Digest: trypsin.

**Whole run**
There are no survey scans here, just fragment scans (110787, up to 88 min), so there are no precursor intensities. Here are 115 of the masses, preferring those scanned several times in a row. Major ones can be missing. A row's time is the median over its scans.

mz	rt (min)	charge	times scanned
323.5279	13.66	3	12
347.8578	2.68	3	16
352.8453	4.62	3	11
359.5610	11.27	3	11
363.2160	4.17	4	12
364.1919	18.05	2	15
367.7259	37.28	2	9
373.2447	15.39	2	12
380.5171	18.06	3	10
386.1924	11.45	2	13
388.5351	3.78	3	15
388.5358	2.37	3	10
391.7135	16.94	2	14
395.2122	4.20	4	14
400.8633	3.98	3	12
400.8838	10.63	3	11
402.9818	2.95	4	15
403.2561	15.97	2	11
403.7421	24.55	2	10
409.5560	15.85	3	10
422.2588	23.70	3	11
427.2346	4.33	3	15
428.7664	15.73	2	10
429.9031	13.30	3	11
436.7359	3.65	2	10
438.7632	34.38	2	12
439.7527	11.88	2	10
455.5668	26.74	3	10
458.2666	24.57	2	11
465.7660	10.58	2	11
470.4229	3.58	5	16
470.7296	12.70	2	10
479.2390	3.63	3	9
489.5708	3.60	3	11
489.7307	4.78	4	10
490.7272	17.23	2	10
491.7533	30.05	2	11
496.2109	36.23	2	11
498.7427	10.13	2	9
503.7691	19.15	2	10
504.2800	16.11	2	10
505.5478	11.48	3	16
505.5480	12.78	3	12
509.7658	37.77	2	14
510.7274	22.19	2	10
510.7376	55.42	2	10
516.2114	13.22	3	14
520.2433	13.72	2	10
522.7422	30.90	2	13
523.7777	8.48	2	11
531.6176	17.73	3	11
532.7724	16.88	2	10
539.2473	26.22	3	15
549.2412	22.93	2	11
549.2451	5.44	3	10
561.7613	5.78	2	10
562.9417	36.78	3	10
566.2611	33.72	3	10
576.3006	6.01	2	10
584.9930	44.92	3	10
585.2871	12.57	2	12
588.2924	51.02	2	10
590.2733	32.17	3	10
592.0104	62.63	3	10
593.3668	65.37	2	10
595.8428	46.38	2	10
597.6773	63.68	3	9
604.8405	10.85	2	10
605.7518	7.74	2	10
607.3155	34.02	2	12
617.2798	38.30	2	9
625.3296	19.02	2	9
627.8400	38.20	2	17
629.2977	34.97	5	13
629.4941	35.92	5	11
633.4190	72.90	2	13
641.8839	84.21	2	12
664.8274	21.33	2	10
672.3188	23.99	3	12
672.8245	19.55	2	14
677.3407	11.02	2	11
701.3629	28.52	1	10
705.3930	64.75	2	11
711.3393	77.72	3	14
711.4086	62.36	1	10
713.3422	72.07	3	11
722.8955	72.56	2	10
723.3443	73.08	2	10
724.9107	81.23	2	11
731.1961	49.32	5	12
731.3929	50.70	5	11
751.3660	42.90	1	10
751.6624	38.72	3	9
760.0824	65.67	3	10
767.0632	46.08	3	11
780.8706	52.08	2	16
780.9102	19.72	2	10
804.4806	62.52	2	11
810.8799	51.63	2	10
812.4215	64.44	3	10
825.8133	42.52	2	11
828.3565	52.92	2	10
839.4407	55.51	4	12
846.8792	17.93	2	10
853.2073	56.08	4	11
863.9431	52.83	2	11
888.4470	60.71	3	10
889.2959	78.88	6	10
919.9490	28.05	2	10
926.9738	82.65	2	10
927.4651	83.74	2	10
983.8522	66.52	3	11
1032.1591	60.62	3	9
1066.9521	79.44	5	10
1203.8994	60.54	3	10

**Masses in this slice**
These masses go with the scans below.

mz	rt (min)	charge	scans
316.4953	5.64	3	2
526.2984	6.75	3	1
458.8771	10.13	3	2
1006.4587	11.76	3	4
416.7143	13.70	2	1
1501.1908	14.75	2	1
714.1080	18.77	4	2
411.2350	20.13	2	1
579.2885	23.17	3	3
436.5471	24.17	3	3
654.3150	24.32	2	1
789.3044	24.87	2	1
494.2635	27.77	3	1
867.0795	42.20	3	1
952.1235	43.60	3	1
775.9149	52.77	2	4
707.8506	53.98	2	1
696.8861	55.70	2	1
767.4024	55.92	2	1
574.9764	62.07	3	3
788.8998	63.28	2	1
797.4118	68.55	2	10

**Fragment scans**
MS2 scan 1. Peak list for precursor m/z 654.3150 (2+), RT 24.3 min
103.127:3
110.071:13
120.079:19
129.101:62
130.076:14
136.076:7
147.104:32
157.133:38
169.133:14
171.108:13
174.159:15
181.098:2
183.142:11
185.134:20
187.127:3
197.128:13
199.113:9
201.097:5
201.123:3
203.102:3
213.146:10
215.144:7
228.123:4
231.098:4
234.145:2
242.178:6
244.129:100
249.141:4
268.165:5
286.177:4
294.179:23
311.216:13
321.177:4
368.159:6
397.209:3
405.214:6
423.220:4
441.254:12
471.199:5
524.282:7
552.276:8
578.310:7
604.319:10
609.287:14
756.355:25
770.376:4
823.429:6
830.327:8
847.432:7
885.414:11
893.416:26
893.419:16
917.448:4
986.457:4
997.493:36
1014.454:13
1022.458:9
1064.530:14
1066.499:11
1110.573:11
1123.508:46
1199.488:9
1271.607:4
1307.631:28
Peak identities: 294.18 = y2, 423.22 = y3, 609.29 = y5, 756.36 = y6, 893.42 = y7, 1022.46 = y8, 1123.51 = y9, 286.18 = b3, 552.28 = b5, 770.38 = b7, 885.41 = b8, 1014.45 = b9, 129.10 = y1-18, 405.21 = y3-18, 268.17 = b3-18, 397.21 = b4-18, 157.13 = a2, 524.28 = a5, 986.46 = a9, 1307.63 = precursor, 368.16 = internal-TEH, 471.20 = internal-HFAD, 110.07 = imm(H), 120.08 = imm(F)
Peptide: AITEHFADEFK
Match confidence: near certain, 99%

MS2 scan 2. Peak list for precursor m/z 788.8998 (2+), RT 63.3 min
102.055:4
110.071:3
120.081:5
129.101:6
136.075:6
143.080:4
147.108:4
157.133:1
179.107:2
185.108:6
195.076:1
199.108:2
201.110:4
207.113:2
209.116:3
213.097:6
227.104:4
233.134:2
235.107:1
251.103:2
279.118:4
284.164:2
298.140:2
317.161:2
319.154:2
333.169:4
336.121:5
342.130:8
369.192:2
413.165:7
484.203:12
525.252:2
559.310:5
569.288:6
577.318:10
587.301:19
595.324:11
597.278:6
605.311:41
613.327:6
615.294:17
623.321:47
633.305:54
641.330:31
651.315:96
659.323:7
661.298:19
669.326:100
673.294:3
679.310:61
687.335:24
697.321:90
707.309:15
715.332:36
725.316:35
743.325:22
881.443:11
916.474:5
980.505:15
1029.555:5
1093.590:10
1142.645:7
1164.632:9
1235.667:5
Peak identities: no ion series assigned
Peptide: unknown

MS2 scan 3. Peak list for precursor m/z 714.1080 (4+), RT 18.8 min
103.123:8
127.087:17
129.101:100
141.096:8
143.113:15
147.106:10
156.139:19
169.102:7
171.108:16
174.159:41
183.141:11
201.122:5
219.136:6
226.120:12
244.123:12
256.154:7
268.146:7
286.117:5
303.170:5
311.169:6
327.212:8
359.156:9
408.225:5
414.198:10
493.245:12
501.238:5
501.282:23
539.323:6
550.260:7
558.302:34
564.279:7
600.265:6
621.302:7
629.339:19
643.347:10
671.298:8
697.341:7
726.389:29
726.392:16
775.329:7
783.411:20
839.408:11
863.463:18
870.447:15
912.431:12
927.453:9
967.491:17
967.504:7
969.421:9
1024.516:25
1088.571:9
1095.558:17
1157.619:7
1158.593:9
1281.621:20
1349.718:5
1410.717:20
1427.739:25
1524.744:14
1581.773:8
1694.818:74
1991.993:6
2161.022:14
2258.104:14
Peak identities: 501.28 = y5, 558.30 = y6, 629.34 = y7, 726.39 = y8, 783.41 = y9, 870.45 = y10, 967.49 = y11, 1024.52 = y12, 1095.56 = y13, 1281.62 = y15, 1524.74 = y17, 1581.77 = y18, 1694.82 = y19, 2161.02 = y25, 2258.10 = y26, 539.32 = b6, 863.46 = b10, 1088.57 = b13, 839.41 = y19-17^2, 311.17 = b4-18, 408.23 = b5-18, 226.12 = internal-GPA, 414.20 = internal-P[Oxidation]GDK, 493.25 = internal-PP[Oxidation]GPAG, 600.27 = internal-P[Oxidation]GDKGE
Peptide: GLTGPIGPP[Oxidation]GPAGAP[Oxidation]GDKGEAGPSGPAGPTGAR
Match confidence: likely, 65%

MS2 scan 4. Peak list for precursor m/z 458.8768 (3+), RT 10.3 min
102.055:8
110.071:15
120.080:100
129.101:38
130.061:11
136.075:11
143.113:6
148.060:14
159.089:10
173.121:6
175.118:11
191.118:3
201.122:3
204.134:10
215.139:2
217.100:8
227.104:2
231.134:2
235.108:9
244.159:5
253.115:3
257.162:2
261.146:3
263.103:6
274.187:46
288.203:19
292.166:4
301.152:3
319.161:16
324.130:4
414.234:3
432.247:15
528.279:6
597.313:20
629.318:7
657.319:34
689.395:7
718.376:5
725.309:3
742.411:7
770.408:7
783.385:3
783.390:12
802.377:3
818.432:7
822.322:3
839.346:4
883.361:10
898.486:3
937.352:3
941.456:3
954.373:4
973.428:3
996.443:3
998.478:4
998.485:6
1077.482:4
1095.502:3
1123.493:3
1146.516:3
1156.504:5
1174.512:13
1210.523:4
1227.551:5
Peak identities: 175.12 = y1, 274.19 = y2, 597.31 = y5, 783.39 = y6, 941.46 = y8, 998.48 = y9, 1227.55 = y11, 263.10 = b2, 257.16 = y2-17, 1095.50 = y10-17, 1210.52 = y11-17, 235.11 = a2, 324.13 = internal-HAD, 110.07 = imm(H), 120.08 = imm(F), 159.09 = imm(W)
Peptide: FDNGGTWHADVR
Match confidence: near certain, 99%

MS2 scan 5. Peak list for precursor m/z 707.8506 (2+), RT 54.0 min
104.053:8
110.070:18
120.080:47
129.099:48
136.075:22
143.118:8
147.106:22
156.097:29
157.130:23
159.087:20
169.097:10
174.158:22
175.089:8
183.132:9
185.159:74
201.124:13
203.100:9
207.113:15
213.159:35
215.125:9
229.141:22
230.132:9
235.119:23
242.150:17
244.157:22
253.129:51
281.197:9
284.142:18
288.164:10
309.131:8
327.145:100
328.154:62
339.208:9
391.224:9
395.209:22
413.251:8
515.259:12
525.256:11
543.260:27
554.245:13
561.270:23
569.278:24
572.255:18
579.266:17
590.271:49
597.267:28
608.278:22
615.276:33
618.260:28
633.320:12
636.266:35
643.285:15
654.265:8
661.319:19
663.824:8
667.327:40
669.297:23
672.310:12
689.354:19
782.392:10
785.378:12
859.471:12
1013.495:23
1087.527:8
Peak identities: 253.13 = y2, 669.30 = y5, 782.39 = y6, 1087.53 = y9, 213.16 = b2, 633.32 = b6, 235.12 = y2-18, 110.07 = imm(H), 120.08 = imm(F)
Peptide: LVDASFIWTEPH
Match confidence: toss-up, 50%

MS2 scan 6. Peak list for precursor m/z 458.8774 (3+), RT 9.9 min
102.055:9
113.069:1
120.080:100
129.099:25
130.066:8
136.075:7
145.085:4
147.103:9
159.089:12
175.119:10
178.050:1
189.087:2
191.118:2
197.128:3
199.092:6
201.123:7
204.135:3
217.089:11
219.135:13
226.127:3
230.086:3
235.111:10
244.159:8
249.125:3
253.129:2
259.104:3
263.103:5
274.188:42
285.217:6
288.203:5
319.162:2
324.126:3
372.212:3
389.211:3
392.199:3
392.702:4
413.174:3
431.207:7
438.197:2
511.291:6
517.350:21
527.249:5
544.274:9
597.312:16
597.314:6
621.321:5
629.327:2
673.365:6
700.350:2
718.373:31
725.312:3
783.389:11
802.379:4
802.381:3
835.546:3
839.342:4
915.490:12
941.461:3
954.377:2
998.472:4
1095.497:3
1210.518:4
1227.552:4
The same precursor as scan 4 and at about the same time. Shared peaks include that scan's b2, y1, y2, y5, y6, y8, y9 and y11.
Peak identities: 175.12 = y1, 274.19 = y2, 389.21 = y3, 597.31 = y5, 783.39 = y6, 392.20 = y6^2, 941.46 = y8, 998.47 = y9, 1227.55 = y11, 263.10 = b2, 1095.50 = y10-17, 1210.52 = y11-17, 235.11 = a2, 120.08 = imm(F)
Peptide: FDNGGTWHADVR
Match confidence: near certain, 99%

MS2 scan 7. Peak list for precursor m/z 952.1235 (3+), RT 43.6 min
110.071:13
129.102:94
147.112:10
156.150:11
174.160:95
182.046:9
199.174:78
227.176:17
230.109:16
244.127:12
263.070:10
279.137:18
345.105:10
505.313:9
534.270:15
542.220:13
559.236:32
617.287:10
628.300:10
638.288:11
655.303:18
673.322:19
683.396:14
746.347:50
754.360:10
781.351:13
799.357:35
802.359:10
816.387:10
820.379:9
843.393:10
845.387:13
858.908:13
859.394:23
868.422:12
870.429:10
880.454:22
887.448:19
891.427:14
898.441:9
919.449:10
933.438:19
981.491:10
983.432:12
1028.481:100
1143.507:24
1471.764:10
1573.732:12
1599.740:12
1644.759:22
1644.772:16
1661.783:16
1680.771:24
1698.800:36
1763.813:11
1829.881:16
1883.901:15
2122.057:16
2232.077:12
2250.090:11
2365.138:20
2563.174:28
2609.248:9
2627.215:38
Peak identities: 147.11 = y1, 534.27 = y4, 746.35 = y6, 1028.48 = y9, 1143.51 = y10, 1644.76 = y15, 891.43 = y16^2, 2122.06 = y19, 2250.09 = y20, 2365.14 = y21, 2627.22 = y23, 227.18 = b2, 129.10 = y1-18, 1763.81 = y16-18, 2232.08 = y20-18, 2563.17 = y23-64, 110.07 = imm(H)
Peptide: LIDM[Oxidation]DQIQVHPTGFVDPANPDSNWK picked at isotope +1
Match confidence: very likely, 90%

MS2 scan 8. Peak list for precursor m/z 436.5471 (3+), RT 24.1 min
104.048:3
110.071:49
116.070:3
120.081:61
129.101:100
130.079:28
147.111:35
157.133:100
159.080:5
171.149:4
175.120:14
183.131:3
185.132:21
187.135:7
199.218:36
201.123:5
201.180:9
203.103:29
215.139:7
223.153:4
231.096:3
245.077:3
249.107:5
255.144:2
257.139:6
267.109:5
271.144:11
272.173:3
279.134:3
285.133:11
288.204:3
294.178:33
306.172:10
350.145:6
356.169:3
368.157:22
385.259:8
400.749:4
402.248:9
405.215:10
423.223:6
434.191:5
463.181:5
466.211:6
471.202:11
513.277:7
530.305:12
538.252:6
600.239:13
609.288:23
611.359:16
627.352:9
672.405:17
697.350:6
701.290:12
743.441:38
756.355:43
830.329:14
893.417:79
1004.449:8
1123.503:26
Same neutral mass as scan 1, in a different charge state and at about the same time. The peaks in common include scan 1's y2, y3, y5, y6, y7 and y9.
Peak identities: 147.11 = y1, 294.18 = y2, 423.22 = y3, 538.25 = y4, 609.29 = y5, 756.36 = y6, 893.42 = y7, 1123.50 = y9, 185.13 = b2, 129.10 = y1-18, 405.22 = y3-18, 1004.45 = y8-18, 157.13 = a2, 203.10 = internal-TE-28, 215.14 = internal-IT, 231.10 = internal-TE, 245.08 = internal-DE, 257.14 = internal-HF-28, 267.11 = internal-EH, 285.13 = internal-HF, 350.15 = internal-TEH-18, 356.17 = internal-HFA, 368.16 = internal-TEH, 463.18 = internal-FADE, 110.07 = imm(H), 120.08 = imm(F)
Peptide: AITEHFADEFK
Match confidence: near certain, 99%

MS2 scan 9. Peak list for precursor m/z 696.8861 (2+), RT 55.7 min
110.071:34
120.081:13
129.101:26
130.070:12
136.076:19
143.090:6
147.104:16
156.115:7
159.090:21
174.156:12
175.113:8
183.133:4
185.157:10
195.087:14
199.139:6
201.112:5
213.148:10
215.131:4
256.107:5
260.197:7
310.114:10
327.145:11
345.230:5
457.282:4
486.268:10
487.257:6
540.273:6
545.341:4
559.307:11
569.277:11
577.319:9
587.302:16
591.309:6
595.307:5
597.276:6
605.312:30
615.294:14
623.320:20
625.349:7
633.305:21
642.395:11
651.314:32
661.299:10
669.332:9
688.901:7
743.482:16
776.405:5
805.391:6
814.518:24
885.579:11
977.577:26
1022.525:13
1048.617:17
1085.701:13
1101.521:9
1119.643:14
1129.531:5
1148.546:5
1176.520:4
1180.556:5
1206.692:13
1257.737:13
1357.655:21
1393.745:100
Peak identities: 743.48 = y7, 814.52 = y8, 977.58 = y9, 1048.62 = y10, 1119.64 = y11, 1206.69 = y12, 256.11 = b2-18, 327.15 = b3-18, 136.08 = imm(Y), 159.09 = imm(W)
Peptide: WSAAYATGLLLAR
Match confidence: toss-up, 50%
Close rivals: WSAAYATGLLIAR - toss-up, 50%
These differ only by I and L, which have the same mass.

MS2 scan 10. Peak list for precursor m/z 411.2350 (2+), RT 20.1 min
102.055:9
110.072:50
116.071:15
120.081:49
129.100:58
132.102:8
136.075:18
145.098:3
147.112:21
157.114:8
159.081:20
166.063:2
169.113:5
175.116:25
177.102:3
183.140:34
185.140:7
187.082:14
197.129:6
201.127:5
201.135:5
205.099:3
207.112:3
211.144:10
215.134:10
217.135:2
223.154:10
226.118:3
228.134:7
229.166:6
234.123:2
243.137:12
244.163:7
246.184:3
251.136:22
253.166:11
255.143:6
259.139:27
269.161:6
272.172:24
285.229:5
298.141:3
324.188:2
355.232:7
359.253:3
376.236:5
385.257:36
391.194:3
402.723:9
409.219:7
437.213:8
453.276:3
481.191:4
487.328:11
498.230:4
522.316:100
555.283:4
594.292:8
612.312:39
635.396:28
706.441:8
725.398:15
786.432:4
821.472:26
Peak identities: 175.12 = y1, 272.17 = y2, 385.26 = y3, 522.32 = y4, 635.40 = y5, 706.44 = y6, 437.21 = b4, 255.14 = y2-17, 409.22 = a4, 402.72 = precursor-17^2, 110.07 = imm(H)
Peptide: DALHLPR
Match confidence: near certain, 99%

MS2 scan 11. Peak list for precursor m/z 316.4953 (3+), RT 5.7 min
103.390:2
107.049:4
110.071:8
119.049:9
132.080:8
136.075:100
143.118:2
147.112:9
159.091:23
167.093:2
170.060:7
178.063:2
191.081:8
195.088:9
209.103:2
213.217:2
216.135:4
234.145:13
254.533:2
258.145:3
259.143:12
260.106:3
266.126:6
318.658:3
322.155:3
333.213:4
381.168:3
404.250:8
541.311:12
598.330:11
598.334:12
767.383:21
Peak identities: 147.11 = y1, 234.15 = y2, 333.21 = y3, 404.25 = y4, 541.31 = y5, 598.33 = y6, 216.14 = y2-18, 767.38 = y7-17, 322.16 = a2, 167.09 = internal-GH-28, 195.09 = internal-GH, 209.10 = internal-HA, 258.15 = internal-AVS, 266.13 = internal-GHA, 381.17 = internal-WGH, 110.07 = imm(H), 136.08 = imm(Y), 159.09 = imm(W)
Peptide: YWGHAVSK
Match confidence: near certain, 99%

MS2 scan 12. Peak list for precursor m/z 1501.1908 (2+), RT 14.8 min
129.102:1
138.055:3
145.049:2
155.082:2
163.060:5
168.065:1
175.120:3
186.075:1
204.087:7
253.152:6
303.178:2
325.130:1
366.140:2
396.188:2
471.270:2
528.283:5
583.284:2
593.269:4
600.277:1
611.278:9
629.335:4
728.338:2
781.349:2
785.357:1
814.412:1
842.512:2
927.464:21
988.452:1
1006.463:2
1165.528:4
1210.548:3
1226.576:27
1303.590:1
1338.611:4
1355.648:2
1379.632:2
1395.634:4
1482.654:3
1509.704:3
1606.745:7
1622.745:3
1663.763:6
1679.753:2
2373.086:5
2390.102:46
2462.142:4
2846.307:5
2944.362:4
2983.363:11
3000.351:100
Peak identities: 175.12 = y1, 303.18 = y3, 471.27 = y5, 528.28 = y6, 629.34 = y7, 814.41 = y9, 927.46 = y10, 1226.58 = y13, 1509.70 = y16, 1606.75 = y17, 1663.76 = y18, 2462.14 = y26, 1303.59 = y28^2, 2944.36 = y32, 155.08 = b2, 396.19 = b5, 611.28 = b8, 781.35 = b10, 1006.46 = b12, 1210.55 = b14, 1338.61 = b15, 1395.63 = b16, 2373.09 = y25-18, 593.27 = b8-18, 988.45 = b12-18, 583.28 = a8, 600.28 = internal-P[Oxidation]GPQGF
Peptide: GPP[Oxidation]GASGAP[Oxidation]GPQGFQGPPGEP[Oxidation]GEP[Oxidation]GQTGPAGAR
Match confidence: likely, 70%

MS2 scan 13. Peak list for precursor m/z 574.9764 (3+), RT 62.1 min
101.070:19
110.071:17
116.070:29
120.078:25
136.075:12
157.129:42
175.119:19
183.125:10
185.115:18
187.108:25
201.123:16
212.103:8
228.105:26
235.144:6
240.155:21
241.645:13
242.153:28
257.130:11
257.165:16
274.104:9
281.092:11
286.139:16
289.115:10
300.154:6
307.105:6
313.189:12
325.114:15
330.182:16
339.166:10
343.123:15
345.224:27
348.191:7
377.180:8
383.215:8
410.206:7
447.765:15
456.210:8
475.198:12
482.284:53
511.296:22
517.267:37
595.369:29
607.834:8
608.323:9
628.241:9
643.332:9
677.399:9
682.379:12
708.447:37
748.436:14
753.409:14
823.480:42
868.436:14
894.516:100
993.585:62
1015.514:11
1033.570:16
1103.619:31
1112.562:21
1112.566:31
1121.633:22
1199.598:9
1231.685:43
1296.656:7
Peak identities: 175.12 = y1, 345.22 = y3, 482.28 = y4, 241.65 = y4^2, 595.37 = y5, 708.45 = y6, 823.48 = y7, 894.52 = y8, 447.77 = y8^2, 993.59 = y9, 1121.63 = y10, 274.10 = b3, 1231.69 = y11-18, 343.12 = b4-18, 456.21 = b5-18, 201.12 = internal-SL, 286.14 = internal-VAD, 300.15 = internal-ADL, 101.07 = imm(Q), 110.07 = imm(H)
Peptide: DGTSLQQVADLIHGLR
Match confidence: near certain, 99%

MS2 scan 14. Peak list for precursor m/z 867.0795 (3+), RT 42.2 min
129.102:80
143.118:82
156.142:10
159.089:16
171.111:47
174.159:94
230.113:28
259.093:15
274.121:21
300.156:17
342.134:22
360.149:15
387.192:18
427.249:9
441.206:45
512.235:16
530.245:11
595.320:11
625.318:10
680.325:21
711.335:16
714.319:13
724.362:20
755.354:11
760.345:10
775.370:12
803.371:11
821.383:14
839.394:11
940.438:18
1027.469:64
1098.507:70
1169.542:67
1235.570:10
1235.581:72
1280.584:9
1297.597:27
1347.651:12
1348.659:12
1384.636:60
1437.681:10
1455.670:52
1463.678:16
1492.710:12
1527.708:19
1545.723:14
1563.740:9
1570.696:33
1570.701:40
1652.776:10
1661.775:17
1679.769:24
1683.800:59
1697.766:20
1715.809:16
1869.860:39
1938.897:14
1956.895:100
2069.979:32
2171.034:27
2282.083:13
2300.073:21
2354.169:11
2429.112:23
Peak identities: 595.32 = y4, 724.36 = y5, 839.39 = y6, 940.44 = y7, 1027.47 = y8, 1098.51 = y9, 1169.54 = y10, 1297.60 = y11, 1384.64 = y12, 1455.67 = y13, 1570.70 = y14, 1869.86 = y16, 1956.90 = y17, 2069.98 = y18, 2171.03 = y19, 2300.07 = y20, 2429.11 = y21, 171.11 = b2, 300.16 = b3, 530.25 = b5, 821.38 = y6-18, 1280.58 = y11-17, 1938.90 = y17-18, 512.24 = b5-18, 625.32 = b6-18, 143.12 = a2, 230.11 = internal-AAS, 259.09 = internal-EE, 274.12 = internal-SW
Peptide: AVEETISWLDASQAASTDEYKER
Match confidence: near certain, 99%

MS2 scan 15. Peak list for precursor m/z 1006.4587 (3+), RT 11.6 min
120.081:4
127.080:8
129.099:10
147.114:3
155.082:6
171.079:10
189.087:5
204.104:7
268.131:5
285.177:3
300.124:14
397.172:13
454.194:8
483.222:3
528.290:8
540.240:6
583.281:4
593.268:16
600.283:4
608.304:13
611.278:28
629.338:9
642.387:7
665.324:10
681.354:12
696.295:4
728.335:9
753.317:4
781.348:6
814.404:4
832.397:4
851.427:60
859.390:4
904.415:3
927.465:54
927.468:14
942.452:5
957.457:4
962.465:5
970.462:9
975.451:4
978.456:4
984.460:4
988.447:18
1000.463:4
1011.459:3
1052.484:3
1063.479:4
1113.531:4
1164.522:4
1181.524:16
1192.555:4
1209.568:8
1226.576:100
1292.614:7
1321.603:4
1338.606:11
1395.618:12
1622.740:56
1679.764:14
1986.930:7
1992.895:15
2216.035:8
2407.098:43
Peak identities: 528.29 = y6, 629.34 = y7, 927.47 = y10, 1113.53 = y12, 1226.58 = y13, 1622.74 = y17, 1679.76 = y18, 904.42 = y19^2, 2407.10 = y25, 155.08 = b2, 268.13 = b3, 483.22 = b6, 540.24 = b7, 611.28 = b8, 781.35 = b10, 1063.48 = b13, 1338.61 = b15, 1395.62 = b16, 593.27 = b8-18, 988.45 = b12-18, 583.28 = a8, 1000.46 = precursor-18^3, 397.17 = internal-PP[Oxidation]GE, 120.08 = imm(F)
Peptide: GPP[Oxidation]GASGAP[Oxidation]GPQGFQGPP[Oxidation]GEP[Oxidation]GEP[Oxidation]GQTGPAGAR
Match confidence: likely, 70%

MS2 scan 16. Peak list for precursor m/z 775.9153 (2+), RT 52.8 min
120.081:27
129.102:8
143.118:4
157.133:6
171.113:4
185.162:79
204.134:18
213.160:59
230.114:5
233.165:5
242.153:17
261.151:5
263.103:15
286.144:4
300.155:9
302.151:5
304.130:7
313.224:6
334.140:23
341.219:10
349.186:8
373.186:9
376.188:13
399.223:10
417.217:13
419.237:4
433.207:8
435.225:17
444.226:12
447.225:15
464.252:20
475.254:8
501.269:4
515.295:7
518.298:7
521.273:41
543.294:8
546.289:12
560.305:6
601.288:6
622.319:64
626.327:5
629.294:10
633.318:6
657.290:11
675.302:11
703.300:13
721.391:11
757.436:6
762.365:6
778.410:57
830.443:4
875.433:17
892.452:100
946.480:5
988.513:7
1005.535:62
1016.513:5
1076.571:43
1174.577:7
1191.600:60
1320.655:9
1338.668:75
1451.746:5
Peak identities: 204.13 = y2, 464.25 = y4, 521.27 = y5, 622.32 = y6, 721.39 = y7, 778.41 = y8, 892.45 = y9, 1005.54 = y10, 1076.57 = y11, 1191.60 = y12, 1338.67 = y13, 1451.75 = y14, 213.16 = b2, 475.25 = b4, 546.29 = b5, 830.44 = b8, 129.10 = y1-18, 349.19 = y3-18, 447.23 = y4-17, 875.43 = y9-17, 988.51 = y10-17, 1174.58 = y12-17, 1320.66 = y13-18, 185.16 = a2, 518.30 = a5, 263.10 = internal-FD, 300.16 = internal-DAL, 334.14 = internal-FDA, 376.19 = internal-LFD, 120.08 = imm(F)
Peptide: VLFDALNGVTGPYGK
Match confidence: near certain, 99%

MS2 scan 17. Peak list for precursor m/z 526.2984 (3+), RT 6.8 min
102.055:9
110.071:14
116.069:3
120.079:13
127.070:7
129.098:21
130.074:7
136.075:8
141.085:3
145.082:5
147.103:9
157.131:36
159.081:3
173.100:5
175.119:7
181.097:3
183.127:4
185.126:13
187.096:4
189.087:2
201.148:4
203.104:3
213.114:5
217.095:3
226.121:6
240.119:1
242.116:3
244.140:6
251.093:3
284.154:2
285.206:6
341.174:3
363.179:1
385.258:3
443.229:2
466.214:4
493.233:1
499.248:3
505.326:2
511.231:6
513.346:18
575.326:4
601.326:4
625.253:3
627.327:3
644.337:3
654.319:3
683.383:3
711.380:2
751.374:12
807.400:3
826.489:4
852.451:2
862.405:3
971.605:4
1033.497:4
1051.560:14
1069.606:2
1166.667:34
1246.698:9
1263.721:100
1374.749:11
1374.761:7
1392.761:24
Peak identities: 175.12 = y1, 385.26 = y3, 513.35 = y4, 826.49 = y7, 1069.61 = y9, 1166.67 = y10, 1263.72 = y11, 1392.76 = y12, 185.13 = b2, 575.33 = y10-17^2, 1246.70 = y11-17, 1374.75 = y12-18, 157.13 = a2, 244.14 = internal-SR, 654.32 = internal-PSRPTD, 102.06 = imm(E)
Peptide: AIEPPSRPTDKPLR
Match confidence: near certain, 99%

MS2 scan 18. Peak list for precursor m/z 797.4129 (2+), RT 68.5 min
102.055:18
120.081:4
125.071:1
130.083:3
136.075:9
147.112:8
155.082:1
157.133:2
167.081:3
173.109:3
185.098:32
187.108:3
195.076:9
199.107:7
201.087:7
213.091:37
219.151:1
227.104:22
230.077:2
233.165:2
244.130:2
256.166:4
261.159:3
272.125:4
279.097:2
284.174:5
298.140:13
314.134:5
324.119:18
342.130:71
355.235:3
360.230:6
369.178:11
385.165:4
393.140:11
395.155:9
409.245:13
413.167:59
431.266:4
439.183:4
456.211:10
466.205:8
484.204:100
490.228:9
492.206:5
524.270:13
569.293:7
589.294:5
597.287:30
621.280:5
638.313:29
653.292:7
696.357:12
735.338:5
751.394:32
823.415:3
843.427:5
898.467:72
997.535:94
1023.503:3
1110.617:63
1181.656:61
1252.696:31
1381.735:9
Peak identities: 147.11 = y1, 409.25 = y3, 524.27 = y4, 638.31 = y5, 751.39 = y6, 898.47 = y7, 997.54 = y8, 1110.62 = y9, 1181.66 = y10, 1252.70 = y11, 1381.74 = y12, 342.13 = b3, 413.17 = b4, 484.20 = b5, 597.29 = b6, 696.36 = b7, 843.43 = b8, 195.08 = b2-18, 324.12 = b3-18, 395.16 = b4-18, 314.13 = a3, 456.21 = a5, 569.29 = a6, 199.11 = internal-PE-28, 201.09 = internal-EA, 227.10 = internal-PE, 230.08 = internal-ND, 233.17 = internal-FI-28, 256.17 = internal-AAI, 261.16 = internal-FI, 272.13 = internal-EAA, 279.10 = internal-DY, 298.14 = internal-PEA, 355.24 = internal-AAIV, 360.23 = internal-IVF, 369.18 = internal-PEAA, 393.14 = internal-NDY, 431.27 = internal-AIVF, 490.23 = internal-FIND, 492.21 = internal-NDYV, 102.06 = imm(E), 120.08 = imm(F), 136.08 = imm(Y)
Peptide: DPEAAIVFINDYVK
Match confidence: near certain, 99%

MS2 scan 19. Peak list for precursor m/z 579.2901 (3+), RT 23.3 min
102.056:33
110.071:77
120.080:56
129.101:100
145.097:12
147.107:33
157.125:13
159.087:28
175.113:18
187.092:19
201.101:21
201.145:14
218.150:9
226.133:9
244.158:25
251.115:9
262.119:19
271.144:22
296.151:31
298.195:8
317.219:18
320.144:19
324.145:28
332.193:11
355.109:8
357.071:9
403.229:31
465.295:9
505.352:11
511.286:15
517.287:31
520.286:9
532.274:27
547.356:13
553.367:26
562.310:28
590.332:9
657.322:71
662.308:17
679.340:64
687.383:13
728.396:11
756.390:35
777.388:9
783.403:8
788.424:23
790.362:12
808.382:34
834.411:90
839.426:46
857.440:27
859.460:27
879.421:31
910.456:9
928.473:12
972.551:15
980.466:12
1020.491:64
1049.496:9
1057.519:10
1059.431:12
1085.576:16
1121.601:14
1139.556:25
Peak identities: 218.15 = y2, 332.19 = y3, 403.23 = y4, 532.27 = y5, 679.34 = y6, 808.38 = y7, 879.42 = y8, 980.47 = y9, 662.31 = y12^2, 657.32 = b6, 756.39 = b7, 857.44 = b8, 928.47 = b9, 1057.52 = b10, 129.10 = y1-18, 839.43 = b8-18, 910.46 = b9-18, 728.40 = a7, 102.06 = imm(E), 120.08 = imm(F)
Peptide: KLNGEDVTAEFEANAK
Match confidence: near certain, 99%

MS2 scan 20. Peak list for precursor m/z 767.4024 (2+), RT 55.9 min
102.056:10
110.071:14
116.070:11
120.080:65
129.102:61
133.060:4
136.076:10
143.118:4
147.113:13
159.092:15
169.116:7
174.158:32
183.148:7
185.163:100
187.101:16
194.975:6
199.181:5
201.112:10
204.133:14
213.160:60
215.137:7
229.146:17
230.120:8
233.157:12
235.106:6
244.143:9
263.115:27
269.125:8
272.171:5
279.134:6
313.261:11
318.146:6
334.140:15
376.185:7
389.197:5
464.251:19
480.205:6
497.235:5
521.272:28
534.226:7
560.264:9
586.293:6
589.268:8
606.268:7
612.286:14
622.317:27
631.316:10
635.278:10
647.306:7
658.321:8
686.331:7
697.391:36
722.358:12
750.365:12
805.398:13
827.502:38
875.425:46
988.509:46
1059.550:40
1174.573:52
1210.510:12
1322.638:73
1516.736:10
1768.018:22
Compared with scan 16, the neutral mass is about 17.03 Da lighter. The peaks in common include scan 16's b2, y2, y4, y5 and y6. Moved by the same mass: that scan's y9 to 875.43, y10 to 988.51, y11 to 1059.55, y12 to 1174.57.
Peak identities: 147.11 = y1, 204.13 = y2, 464.25 = y4, 521.27 = y5, 622.32 = y6, 875.43 = y9, 988.51 = y10, 1059.55 = y11, 1174.57 = y12, 213.16 = b2, 129.10 = y1-18, 185.16 = a2, 318.15 = internal-GPY, 334.14 = internal-FDA, 376.19 = internal-LFD, 120.08 = imm(F), 136.08 = imm(Y)
Peptide: VLFDALN[Ammonia-loss]GVTGPYGK
Match confidence: likely, 70%

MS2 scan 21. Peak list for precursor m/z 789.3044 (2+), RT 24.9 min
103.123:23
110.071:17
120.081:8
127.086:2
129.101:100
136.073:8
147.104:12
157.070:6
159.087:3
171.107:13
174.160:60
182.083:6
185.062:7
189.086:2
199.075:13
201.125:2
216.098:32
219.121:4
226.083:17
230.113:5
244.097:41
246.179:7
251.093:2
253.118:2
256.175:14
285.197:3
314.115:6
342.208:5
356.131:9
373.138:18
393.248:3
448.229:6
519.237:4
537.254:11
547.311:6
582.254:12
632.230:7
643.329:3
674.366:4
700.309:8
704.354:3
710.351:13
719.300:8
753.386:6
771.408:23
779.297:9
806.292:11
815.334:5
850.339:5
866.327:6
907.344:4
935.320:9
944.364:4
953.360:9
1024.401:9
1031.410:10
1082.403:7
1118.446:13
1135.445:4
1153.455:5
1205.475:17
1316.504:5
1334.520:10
Peak identities: 182.08 = y1, 253.12 = y2, 537.25 = y4, 700.31 = y5, 815.33 = y6, 944.36 = y7, 1031.41 = y8, 1118.45 = y9, 1205.48 = y10, 1334.52 = y11, 244.10 = b2, 373.14 = b3, 519.24 = y4-18, 1316.50 = y11-18, 226.08 = b2-18, 216.10 = a2, 110.07 = imm(H), 120.08 = imm(F)
Peptide: NEESSSEDYHFAY
Match confidence: near certain, 99%

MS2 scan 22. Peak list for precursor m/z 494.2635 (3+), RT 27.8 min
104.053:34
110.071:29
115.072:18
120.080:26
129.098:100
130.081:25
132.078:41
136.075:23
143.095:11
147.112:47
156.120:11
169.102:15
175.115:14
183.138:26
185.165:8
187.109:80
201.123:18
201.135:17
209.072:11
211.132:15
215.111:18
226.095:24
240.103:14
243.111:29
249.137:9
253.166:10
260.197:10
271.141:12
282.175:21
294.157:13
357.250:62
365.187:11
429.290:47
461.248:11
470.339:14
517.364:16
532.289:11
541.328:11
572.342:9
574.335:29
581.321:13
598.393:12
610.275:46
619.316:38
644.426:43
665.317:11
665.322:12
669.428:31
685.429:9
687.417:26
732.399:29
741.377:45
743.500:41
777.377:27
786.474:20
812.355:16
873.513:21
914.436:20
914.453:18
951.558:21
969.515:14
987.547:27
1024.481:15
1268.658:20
Peak identities: 147.11 = y1, 260.20 = y2, 357.25 = y3, 470.34 = y4, 598.39 = y5, 669.43 = y6, 294.16 = b3, 365.19 = b4, 610.28 = b7, 812.36 = b9, 271.14 = internal-AAQ, 104.05 = imm(M), 110.07 = imm(H)
Peptide: GVHAMGGMAAQIPIK
Match confidence: near certain, 99%

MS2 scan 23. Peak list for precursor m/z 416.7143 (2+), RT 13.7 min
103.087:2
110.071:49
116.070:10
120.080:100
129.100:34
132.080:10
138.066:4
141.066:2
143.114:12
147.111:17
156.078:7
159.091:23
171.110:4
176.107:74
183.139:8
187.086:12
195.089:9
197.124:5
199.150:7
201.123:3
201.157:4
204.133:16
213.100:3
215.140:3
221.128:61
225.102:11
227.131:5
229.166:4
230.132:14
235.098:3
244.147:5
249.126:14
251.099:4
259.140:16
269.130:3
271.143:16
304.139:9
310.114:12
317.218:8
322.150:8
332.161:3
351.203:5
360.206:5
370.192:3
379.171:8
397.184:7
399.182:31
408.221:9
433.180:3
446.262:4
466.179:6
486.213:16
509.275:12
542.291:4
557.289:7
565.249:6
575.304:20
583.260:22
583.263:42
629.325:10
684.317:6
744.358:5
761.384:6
Peak identities: 147.11 = y1, 204.13 = y2, 317.22 = y3, 446.26 = y4, 575.30 = y5, 761.38 = y6, 557.29 = y5-18, 744.36 = y6-17, 230.13 = a2, 159.09 = imm(W)
Peptide: AWEELGK
Match confidence: very likely, 90%

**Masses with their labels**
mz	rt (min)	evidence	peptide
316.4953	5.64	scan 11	YWGHAVSK
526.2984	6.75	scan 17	AIEPPSRPTDKPLR
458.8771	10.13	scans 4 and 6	FDNGGTWHADVR
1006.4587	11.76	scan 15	GPP[Oxidation]GASGAP[Oxidation]GPQGFQGPP[Oxidation]GEP[Oxidation]GEP[Oxidation]GQTGPAGAR (uncertain)
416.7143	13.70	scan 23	AWEELGK
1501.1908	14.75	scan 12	GPP[Oxidation]GASGAP[Oxidation]GPQGFQGPPGEP[Oxidation]GEP[Oxidation]GQTGPAGAR (uncertain)
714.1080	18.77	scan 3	GLTGPIGPP[Oxidation]GPAGAP[Oxidation]GDKGEAGPSGPAGPTGAR (uncertain)
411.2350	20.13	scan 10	DALHLPR
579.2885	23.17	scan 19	KLNGEDVTAEFEANAK
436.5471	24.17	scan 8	AITEHFADEFK
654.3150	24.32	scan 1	AITEHFADEFK
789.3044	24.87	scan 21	NEESSSEDYHFAY
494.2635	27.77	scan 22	GVHAMGGMAAQIPIK
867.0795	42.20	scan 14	AVEETISWLDASQAASTDEYKER
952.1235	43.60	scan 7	LIDM[Oxidation]DQIQVHPTGFVDPANPDSNWK picked at isotope +1
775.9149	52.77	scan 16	VLFDALNGVTGPYGK
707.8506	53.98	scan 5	LVDASFIWTEPH (uncertain)
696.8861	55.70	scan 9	WSAAYATGLLLAR (I or L uncertain)
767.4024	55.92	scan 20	VLFDALN[Ammonia-loss]GVTGPYGK (uncertain)
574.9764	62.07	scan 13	DGTSLQQVADLIHGLR
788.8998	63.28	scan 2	unassigned
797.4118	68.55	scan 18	DPEAAIVFINDYVK